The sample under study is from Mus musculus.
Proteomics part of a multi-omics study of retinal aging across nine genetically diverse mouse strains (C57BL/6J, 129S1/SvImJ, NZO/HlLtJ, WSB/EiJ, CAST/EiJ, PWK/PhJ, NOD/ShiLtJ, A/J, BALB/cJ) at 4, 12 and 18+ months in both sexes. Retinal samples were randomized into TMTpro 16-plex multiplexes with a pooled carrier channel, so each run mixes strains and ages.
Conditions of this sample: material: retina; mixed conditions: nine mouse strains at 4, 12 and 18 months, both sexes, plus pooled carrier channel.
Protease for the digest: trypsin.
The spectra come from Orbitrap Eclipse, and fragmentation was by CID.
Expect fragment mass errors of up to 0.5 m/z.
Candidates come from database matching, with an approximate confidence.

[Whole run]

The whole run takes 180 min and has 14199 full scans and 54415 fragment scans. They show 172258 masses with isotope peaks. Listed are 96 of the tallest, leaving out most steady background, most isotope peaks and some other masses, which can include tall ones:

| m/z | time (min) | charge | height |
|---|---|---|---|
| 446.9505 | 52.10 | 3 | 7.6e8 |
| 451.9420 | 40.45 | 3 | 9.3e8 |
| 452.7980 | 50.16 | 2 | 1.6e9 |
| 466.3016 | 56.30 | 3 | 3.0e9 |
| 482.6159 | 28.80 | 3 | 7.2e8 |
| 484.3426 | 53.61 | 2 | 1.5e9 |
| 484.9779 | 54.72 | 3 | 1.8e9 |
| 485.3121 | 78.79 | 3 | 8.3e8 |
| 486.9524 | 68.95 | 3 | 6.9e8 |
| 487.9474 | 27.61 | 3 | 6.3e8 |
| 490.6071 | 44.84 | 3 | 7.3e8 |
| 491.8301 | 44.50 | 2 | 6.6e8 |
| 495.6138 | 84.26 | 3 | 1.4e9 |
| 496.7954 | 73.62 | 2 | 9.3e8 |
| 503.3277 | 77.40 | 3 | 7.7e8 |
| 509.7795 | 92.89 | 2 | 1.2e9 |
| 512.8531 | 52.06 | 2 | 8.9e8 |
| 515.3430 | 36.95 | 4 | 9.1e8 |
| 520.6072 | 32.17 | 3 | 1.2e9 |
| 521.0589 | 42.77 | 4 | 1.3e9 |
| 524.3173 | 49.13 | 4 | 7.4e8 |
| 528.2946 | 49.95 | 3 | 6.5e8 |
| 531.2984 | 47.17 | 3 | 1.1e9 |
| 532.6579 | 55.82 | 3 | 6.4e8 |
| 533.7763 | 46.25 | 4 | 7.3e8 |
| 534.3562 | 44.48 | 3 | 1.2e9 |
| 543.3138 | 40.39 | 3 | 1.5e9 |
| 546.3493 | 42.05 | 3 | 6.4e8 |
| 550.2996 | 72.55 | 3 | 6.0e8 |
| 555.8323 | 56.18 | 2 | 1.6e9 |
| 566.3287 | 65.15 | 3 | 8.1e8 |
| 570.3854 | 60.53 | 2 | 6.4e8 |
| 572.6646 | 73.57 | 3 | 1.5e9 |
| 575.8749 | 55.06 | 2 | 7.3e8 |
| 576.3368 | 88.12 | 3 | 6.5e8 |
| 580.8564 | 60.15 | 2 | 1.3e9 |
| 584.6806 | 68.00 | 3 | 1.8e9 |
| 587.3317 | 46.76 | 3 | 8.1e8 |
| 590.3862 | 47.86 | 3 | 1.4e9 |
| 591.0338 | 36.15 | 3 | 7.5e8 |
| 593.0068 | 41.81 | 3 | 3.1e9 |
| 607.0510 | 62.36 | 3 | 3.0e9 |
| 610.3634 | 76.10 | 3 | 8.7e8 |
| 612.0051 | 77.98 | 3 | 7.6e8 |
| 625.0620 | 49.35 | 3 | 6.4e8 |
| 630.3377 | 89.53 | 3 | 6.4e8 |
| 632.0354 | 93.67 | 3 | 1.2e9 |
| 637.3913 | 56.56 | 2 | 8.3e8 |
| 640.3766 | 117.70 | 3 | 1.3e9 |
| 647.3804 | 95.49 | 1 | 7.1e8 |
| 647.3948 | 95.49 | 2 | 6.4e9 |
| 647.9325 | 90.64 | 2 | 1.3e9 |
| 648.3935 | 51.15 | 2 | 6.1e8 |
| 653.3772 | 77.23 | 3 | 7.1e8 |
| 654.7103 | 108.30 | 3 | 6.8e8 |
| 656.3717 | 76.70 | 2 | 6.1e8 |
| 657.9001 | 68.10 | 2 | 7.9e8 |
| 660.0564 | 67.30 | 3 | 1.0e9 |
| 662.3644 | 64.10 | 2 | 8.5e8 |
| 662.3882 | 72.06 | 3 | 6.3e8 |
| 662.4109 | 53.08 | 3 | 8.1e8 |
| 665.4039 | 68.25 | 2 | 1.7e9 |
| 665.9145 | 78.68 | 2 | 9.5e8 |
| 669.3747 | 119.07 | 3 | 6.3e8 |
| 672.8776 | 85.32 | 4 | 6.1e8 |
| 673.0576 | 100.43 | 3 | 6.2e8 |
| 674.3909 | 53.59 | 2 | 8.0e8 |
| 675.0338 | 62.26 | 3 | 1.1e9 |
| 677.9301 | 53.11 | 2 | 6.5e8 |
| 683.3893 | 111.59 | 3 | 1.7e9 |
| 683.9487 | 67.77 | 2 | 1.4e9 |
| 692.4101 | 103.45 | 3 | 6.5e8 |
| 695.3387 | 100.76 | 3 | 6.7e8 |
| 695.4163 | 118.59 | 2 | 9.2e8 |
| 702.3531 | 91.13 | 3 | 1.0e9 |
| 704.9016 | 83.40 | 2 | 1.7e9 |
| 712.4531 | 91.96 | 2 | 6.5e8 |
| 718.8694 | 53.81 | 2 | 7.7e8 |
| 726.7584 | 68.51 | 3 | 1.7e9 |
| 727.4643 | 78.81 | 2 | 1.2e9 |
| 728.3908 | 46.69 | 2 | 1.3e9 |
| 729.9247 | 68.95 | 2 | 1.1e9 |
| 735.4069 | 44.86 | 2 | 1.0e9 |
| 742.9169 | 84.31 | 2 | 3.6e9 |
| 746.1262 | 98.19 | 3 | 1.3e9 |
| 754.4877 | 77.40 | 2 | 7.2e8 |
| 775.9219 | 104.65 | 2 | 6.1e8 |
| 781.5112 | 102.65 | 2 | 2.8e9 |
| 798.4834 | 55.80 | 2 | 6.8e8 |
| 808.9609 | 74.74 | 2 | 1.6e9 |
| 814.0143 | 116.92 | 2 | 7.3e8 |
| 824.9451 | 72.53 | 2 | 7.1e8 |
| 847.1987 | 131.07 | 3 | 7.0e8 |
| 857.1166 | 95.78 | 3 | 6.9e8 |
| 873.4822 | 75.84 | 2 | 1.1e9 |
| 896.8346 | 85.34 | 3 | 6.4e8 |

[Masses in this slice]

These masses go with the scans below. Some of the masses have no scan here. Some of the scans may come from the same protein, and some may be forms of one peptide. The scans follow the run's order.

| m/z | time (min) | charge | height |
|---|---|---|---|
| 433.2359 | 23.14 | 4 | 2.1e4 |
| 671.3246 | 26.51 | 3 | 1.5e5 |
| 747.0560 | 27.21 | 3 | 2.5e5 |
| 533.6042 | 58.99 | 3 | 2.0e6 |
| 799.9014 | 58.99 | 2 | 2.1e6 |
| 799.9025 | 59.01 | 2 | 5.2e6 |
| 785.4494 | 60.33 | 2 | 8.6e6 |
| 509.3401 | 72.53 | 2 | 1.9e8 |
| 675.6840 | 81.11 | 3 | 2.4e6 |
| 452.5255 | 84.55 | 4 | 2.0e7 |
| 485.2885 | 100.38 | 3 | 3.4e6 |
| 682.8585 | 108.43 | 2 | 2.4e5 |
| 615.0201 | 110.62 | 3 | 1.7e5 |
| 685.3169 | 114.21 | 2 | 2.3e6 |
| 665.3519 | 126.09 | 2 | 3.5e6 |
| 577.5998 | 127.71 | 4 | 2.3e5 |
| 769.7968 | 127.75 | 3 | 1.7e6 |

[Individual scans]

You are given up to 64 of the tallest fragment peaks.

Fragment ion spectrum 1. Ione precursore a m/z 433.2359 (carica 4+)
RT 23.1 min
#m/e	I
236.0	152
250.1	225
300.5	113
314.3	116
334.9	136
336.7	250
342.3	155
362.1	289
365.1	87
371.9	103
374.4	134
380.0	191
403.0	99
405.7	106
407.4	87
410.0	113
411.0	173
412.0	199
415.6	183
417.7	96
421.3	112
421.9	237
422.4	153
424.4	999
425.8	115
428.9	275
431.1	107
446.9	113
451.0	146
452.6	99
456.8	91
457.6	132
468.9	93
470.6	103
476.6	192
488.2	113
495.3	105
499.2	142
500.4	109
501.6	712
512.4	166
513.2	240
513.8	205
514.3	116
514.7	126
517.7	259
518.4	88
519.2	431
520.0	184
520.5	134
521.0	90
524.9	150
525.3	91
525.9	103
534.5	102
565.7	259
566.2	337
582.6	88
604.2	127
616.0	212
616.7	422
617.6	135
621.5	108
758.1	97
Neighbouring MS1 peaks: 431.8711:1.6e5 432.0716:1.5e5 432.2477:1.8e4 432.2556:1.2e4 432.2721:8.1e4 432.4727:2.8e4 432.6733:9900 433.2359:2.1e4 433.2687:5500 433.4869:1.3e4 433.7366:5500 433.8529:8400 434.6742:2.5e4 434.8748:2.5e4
Assignments: y3 (374.4), y9++ (501.6), y10++ (566.2), y11++ (616.7), b1 (362.1), b2 (499.2)
Best candidate: [TMTpro]-GHTESRPSSLAQR
ID confidence: 85%
Next best: other (confidence 15%)
From: 182 kDa tankyrase-1-binding protein (Tnks1bp1, P58871)

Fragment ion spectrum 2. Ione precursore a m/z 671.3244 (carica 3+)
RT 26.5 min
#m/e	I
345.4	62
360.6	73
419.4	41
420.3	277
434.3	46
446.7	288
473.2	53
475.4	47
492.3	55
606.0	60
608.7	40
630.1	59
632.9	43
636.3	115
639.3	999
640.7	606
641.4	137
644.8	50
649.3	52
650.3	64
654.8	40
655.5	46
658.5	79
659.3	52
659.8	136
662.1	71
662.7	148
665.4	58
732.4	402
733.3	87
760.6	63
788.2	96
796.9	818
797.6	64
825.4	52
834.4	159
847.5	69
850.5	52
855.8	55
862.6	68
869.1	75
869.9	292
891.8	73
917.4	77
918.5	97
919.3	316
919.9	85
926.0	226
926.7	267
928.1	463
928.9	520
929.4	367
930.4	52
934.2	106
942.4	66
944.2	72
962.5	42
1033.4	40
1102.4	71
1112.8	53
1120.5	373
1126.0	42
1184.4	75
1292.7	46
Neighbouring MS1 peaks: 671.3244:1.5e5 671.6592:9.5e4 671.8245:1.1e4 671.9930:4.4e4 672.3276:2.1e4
Assignments: y3 (345.4), y7 (732.4), y8 (847.5), y9 (934.2), y10 (1033.4), y11 (1120.5), y13 (1292.7), y16++ (796.9), b1 (420.3), b6++ (446.7), b10++ (640.7), b14++ (834.4), b15++ (869.9), b16++ (919.3), b7-NH3 (962.5), y16-H2O++ or y16-NH3++ (788.2), y7 13C (733.3)
Best candidate: [TMTpro]-DSGRGDSVSDNGSEAVR
ID confidence: 99%
From: Programmed cell death protein 4 (Pdcd4, Q61823)

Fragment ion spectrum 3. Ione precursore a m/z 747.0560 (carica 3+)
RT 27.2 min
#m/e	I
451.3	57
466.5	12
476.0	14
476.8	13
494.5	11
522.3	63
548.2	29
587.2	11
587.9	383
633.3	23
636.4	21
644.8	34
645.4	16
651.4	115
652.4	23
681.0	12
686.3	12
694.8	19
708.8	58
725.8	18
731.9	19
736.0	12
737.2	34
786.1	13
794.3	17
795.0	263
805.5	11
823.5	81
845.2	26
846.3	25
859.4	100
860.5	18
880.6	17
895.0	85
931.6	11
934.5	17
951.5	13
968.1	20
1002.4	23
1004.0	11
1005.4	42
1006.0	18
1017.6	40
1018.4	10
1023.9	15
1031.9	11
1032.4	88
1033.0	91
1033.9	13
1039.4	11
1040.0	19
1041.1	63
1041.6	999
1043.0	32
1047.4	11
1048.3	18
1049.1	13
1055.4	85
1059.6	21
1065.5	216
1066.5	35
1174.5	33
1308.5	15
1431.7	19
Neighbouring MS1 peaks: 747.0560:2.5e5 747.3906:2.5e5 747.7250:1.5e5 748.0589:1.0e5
Assignments: y1 (451.3), y2 (522.3), y3 (651.4), y5 (823.5), y7 (1065.5), b2 (548.2), b7 (1002.4), b8 (1059.6), b9 (1174.5), b9++ (587.9), b10++ (644.8), b11++ (708.8), b12++ (737.2), b13++ (795.0), b14++ (859.4), b15++ (895.0), y3-H2O (633.3), b8-H2O (1041.6), y3 13C (652.4), y7 13C (1066.5)
Best candidate: [TMTpro]-SRPSQAAGDNQGDEAK[TMTpro]
ID confidence: 99%
From: Thyroid hormone receptor-associated protein 3 (Thrap3, Q569Z6)

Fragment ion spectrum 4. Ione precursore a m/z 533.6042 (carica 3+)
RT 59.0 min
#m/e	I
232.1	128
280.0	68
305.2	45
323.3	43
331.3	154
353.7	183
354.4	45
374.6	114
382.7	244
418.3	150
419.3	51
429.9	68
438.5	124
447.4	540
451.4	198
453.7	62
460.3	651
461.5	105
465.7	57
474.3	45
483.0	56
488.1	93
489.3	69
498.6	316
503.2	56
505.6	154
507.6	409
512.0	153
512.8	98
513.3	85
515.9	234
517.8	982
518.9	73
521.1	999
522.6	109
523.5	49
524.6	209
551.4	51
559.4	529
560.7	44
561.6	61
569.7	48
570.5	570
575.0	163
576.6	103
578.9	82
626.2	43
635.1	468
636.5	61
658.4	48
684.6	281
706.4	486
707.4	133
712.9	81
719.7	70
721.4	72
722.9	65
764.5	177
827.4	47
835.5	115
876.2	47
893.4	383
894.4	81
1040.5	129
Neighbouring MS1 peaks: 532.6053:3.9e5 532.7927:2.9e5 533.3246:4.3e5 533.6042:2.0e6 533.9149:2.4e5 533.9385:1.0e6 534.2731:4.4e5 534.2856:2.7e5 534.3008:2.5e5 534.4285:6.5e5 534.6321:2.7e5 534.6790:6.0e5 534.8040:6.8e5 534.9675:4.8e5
Assignments: y2 (232.1), y3 (331.3), y4 (460.3), y5 (559.4), y6 (706.4), y6++ (353.7), y7 (835.5), y7++ (418.3), y8++ (483.0), b4 (764.5), b5 (893.4), b5++ (447.4), b6 (1040.5), b6++ (521.1), b7++ (570.5), b8++ (635.1), b9++ (684.6), b10++ (712.9), b2-H2O (503.2), b5-H2O++ (438.5), b6-H2O++ (512.0), y4 13C (461.5), y6 13C (707.4), b5 13C (894.4)
Best candidate: [TMTpro]-SENEEFVEVGR
ID confidence: 99%
From: cAMP-dependent protein kinase type I-alpha regulatory subunit (Prkar1a, Q9DBC7)

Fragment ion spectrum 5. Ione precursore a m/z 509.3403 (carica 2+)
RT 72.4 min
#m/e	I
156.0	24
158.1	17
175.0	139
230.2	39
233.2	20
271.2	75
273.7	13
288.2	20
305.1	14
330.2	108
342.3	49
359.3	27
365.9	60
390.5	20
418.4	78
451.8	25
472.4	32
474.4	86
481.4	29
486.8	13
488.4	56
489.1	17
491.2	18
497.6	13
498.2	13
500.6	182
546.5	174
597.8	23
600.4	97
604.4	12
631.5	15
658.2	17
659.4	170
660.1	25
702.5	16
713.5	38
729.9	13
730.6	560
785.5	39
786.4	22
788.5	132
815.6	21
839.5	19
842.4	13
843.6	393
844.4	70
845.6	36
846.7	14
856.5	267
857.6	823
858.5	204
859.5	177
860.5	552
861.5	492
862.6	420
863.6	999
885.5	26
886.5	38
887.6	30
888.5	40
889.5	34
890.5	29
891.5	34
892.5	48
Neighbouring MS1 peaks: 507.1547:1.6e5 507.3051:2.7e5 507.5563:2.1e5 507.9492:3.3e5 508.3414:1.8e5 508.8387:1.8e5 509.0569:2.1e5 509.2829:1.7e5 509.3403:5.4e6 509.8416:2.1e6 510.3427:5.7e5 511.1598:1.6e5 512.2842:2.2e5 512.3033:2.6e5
Assignments: y1 (175.0), y2 (288.2), y3 (359.3), y4 (472.4), y6 (600.4), b1 (418.4), b3 (546.5), b4 (659.4), b5 (730.6), b6 (843.6), y2-NH3 (271.2), y3-NH3 (342.3), a1 (390.5), a6 (815.6), p-H2O++ (500.6), b6 13C (844.4)
Best candidate: [TMTpro]-LGALAIR
ID confidence: 70%
Next best: other (confidence 30%)
From: Prolyl-tRNA synthetase associated domain-containing protein 1 (Prorsd1, Q9D820), if the peptide is right

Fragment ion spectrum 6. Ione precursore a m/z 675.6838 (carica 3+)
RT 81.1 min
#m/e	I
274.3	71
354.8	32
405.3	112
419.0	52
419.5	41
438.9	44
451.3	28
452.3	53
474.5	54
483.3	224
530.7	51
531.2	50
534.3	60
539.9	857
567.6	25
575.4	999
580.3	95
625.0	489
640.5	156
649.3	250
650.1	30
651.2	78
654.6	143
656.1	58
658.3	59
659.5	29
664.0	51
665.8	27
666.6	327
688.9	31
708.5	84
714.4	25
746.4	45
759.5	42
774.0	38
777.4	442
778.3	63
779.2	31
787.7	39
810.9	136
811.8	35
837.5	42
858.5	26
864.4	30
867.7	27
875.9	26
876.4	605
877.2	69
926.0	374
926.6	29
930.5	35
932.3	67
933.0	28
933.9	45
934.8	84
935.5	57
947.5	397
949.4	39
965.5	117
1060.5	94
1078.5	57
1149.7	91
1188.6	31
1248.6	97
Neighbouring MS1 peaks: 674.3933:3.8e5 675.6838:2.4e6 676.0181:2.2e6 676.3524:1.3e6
Assignments: y2 (274.3), y3 (405.3), y4 (534.3), y5 (649.3), y6 (777.4), y7++ (438.9), y8 (947.5), y9 (1060.5), y10 (1188.6), b1 (452.3), b2 (580.3), b3 (708.5), b4 (837.5), b5 (965.5), b5++ (483.3), b6 (1078.5), b6++ (539.9), b7 (1149.7), b7++ (575.4), b8 (1248.6), b8++ (625.0), b9++ (688.9), b11++ (810.9), b13++ (926.0), y6-H2O (759.5), y7-H2O (858.5), y8-NH3 (930.5), y7 or b12++ (876.4), y6 13C (778.3)
Best candidate: [TMTpro]-FQQEQLAVQDEMVR
ID confidence: 99%
From: MICOS complex subunit Mic25 (Chchd6, Q91VN4)

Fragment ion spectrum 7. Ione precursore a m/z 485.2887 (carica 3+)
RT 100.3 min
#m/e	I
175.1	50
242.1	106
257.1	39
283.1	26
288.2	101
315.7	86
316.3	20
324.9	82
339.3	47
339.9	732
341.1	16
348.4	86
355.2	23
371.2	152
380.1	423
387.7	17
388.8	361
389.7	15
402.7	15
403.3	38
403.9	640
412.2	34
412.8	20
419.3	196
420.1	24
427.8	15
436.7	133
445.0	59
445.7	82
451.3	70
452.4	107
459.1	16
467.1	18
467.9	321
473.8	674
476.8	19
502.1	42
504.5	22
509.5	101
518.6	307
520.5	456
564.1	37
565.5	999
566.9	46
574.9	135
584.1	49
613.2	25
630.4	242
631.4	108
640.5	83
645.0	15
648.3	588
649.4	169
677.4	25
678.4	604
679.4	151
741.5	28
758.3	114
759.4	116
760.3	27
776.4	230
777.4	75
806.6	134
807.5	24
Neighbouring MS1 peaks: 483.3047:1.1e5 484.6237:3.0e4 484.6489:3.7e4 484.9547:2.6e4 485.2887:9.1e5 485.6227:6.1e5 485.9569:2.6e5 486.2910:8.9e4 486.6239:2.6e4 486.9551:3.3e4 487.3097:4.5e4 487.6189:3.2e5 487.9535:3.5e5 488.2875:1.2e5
Assignments: y1 (451.3), y3 (677.4), y3++ (339.3), y4 (806.6), y4++ (403.9), y6++ (518.6), b1 (419.3), b3 (648.3), b3++ (324.9), b5++ (445.7), y6-H2O++ (509.5), b3-H2O (630.4), b4-H2O (759.4), b5-H2O++ (436.7), b1 13C (420.1), b3 13C (649.4), b4-H2O 13C (760.3), y4 13C (807.5)
Best candidate: [TMTpro]-NDNELLK[TMTpro]
ID confidence: 90%
From: CTD small phosphatase-like protein 2 (Ctdspl2, Q8BG15)

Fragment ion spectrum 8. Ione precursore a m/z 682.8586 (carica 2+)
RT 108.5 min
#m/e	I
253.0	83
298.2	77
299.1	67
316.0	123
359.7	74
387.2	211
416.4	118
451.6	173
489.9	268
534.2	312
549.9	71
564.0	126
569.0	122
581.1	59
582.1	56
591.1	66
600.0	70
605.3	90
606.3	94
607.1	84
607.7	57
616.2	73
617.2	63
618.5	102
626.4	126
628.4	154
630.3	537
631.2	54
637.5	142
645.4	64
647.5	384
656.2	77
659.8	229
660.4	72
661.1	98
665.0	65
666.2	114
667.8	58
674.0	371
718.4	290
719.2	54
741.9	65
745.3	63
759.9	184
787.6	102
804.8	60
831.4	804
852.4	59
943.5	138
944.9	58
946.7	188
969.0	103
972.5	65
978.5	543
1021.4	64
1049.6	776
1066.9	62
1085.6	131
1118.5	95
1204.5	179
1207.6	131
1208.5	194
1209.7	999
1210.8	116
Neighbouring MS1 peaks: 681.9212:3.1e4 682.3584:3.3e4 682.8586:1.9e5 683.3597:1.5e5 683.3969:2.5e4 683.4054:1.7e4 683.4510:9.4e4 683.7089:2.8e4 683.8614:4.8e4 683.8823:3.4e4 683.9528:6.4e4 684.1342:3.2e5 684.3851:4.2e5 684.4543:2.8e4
Assignments: y2 (316.0), y3 (387.2), y4 (534.2), b2 (605.3), b3 (718.4), b4 (831.4), b5 (978.5), b6 (1049.6), b7 (1209.7), y2-H2O (298.2), p-H2O++ (674.0), b3 13C (719.2), b7 13C (1210.8)
Best candidate: [TMTpro]-NWLLFAC[Carbamidomethyl]H
ID confidence: 99%
From: Mitochondrial pyruvate carrier 1 (Mpc1, P63030)

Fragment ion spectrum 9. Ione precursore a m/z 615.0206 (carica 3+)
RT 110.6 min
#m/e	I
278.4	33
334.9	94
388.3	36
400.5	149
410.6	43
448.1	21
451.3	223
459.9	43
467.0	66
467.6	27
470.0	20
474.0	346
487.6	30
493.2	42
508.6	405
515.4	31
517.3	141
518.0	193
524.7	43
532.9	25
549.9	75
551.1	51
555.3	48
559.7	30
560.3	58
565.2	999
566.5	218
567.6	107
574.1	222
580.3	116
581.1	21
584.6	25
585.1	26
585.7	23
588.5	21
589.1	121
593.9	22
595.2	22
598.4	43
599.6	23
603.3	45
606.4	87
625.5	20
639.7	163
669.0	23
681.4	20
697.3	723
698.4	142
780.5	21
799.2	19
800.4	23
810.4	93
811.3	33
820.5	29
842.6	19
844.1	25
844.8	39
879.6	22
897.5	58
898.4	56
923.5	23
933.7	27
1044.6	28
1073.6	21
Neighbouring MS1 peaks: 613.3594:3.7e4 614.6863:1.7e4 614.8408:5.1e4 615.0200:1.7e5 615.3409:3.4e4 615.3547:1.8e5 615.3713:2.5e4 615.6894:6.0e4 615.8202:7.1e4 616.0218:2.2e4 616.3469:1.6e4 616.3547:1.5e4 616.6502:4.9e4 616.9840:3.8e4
Assignments: y1 (451.3), y2 (566.5), y3 (697.3), y4 (810.4), y5 (897.5), y6 (1044.6), b2 (555.3), b3++ (334.9), b4++ (400.5), b5++ (474.0), b6++ (517.3), b7++ (574.1), b8++ (639.7), b6-H2O++ (508.6), y2 13C (567.6), y3 13C (698.4), y4 13C (811.3)
Best candidate: [TMTpro]-LHLMFSLMDK[TMTpro]
ID confidence: 99%
From: Cullin-5 (Cul5, Q9D5V5)

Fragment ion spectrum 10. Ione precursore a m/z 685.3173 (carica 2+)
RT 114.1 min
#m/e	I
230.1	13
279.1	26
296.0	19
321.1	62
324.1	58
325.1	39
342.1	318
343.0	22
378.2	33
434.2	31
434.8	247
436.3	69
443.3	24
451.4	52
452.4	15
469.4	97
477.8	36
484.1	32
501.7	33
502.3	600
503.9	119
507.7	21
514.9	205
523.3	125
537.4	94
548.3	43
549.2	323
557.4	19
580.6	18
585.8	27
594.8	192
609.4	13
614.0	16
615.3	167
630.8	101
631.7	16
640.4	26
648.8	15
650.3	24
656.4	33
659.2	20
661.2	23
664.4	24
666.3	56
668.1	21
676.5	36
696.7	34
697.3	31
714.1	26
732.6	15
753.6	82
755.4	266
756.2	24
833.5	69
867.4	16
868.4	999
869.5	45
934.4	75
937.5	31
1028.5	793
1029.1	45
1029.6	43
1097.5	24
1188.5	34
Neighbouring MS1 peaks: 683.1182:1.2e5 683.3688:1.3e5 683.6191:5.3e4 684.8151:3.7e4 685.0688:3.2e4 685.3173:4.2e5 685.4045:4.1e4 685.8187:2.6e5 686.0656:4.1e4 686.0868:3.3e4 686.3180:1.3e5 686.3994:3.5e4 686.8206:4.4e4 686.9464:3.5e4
Assignments: y2 (342.1), y3 (502.3), y4 (615.3), y6 (833.5), y7 (934.4), b1 (436.3), b2 (537.4), b4 (755.4), b5 (868.4), b6 (1028.5), b7 (1188.5), y2-H2O (324.1), y3-H2O (484.1), b3-H2O (666.3), a3 (656.4), p-H2O++ (676.5), b4 13C (756.2), b5 13C (869.5)
Best candidate: [TMTpro]-MTFALC[Carbamidomethyl]C[Carbamidomethyl]Y
ID confidence: 99%
From: Mitochondrial pyruvate carrier 1 (Mpc1, P63030)

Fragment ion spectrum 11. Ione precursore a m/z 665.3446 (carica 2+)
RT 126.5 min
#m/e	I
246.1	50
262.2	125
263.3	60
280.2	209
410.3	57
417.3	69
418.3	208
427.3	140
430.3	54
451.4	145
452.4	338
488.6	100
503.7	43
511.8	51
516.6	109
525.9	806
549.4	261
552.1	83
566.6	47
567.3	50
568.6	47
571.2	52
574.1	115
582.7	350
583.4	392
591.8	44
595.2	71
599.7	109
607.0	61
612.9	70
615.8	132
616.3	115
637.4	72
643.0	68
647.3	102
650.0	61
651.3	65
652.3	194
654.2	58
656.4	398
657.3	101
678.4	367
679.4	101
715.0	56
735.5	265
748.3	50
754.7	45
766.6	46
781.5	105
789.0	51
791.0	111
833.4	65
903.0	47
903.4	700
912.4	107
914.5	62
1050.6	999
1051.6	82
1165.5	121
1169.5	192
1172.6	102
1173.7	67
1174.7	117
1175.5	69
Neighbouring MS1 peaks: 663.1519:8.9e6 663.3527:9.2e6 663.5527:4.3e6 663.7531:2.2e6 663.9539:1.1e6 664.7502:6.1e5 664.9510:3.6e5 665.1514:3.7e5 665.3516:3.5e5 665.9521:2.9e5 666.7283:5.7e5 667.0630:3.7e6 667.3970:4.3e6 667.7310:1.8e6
Assignments: y2 (280.2), y3 (427.3), y5 (595.2), y6 (652.3), y7 (781.5), y8 (912.4), b1 (418.3), b2 (549.4), b3 (678.4), b4 (735.5), b6 (903.4), b7 (1050.6), y2-H2O (262.2), y3-NH3 (410.3), p-H2O++ (656.4), b3 13C (679.4), b7 13C (1051.6)
Best candidate: [TMTpro]-IMEGPAFNF
ID confidence: 99%
From: Pyruvate dehydrogenase E1 component subunit beta, mitochondrial (Pdhb, Q9D051)

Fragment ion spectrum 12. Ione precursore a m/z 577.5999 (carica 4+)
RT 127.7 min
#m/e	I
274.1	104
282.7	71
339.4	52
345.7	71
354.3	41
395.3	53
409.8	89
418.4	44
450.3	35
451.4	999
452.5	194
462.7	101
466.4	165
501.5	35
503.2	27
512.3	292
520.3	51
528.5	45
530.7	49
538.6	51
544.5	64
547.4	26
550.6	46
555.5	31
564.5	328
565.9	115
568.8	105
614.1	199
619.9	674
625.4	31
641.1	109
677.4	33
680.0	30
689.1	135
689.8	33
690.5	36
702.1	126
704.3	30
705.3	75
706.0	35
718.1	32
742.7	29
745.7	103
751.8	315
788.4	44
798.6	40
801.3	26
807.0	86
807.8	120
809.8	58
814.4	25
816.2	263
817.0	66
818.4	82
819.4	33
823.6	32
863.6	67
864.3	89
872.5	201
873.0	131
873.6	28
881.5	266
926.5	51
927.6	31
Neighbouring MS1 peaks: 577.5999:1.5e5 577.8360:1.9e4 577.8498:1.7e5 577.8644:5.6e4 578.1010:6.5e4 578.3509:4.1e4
Assignments: y1 (451.4), y2 (564.5), y9++ (689.1), y10++ (745.7), b1 (418.4), b4 (690.5), b5 (818.4), b10++ (702.1), b11++ (751.8), b12++ (816.2), b13++ (872.5), b12-H2O++ (807.0), y1 13C (452.5), b5 13C (819.4)
Best candidate: [TMTpro]-ISNAQLQTELVEILK[TMTpro]
ID confidence: 99%
From: Cullin-5 (Cul5, Q9D5V5)

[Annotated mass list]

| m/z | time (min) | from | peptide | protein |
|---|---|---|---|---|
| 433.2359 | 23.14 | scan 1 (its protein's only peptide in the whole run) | [TMTpro]-GHTESRPSSLAQR | Tnks1bp1 (rests on one peptide) |
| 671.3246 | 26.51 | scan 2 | [TMTpro]-DSGRGDSVSDNGSEAVR | Pdcd4 |
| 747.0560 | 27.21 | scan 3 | [TMTpro]-SRPSQAAGDNQGDEAK[TMTpro] | Thrap3 |
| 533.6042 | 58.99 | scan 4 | [TMTpro]-SENEEFVEVGR | Prkar1a |
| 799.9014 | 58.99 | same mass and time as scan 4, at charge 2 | [TMTpro]-SENEEFVEVGR | Prkar1a |
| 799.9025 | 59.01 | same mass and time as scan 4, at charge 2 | [TMTpro]-SENEEFVEVGR | Prkar1a |
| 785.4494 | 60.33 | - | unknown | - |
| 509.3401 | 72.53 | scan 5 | [TMTpro]-LGALAIR (uncertain) | Prorsd1, if the peptide is right |
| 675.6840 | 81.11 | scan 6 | [TMTpro]-FQQEQLAVQDEMVR | Chchd6 |
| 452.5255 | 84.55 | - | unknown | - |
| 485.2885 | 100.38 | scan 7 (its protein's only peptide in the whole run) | [TMTpro]-NDNELLK[TMTpro] | Ctdspl2 (rests on one peptide) |
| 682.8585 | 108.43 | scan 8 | [TMTpro]-NWLLFAC[Carbamidomethyl]H | Mpc1 |
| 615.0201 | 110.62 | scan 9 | [TMTpro]-LHLMFSLMDK[TMTpro] | Cul5 |
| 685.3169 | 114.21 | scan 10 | [TMTpro]-MTFALC[Carbamidomethyl]C[Carbamidomethyl]Y | Mpc1 |
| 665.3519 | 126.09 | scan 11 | [TMTpro]-IMEGPAFNF | Pdhb |
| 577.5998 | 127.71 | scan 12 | [TMTpro]-ISNAQLQTELVEILK[TMTpro] | Cul5 |
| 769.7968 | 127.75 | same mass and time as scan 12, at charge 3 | [TMTpro]-ISNAQLQTELVEILK[TMTpro] | Cul5 |

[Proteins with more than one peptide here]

- Scans 8 and 10: 2 peptides of Mitochondrial pyruvate carrier 1 (Mpc1, P63030). These scans cover residues 55-62 and 77-84 of its 109 residues.
- Scans 9 and 12: 2 peptides of Cullin-5 (Cul5, Q9D5V5). These scans cover residues 293-302 and 729-743 of its 780 residues.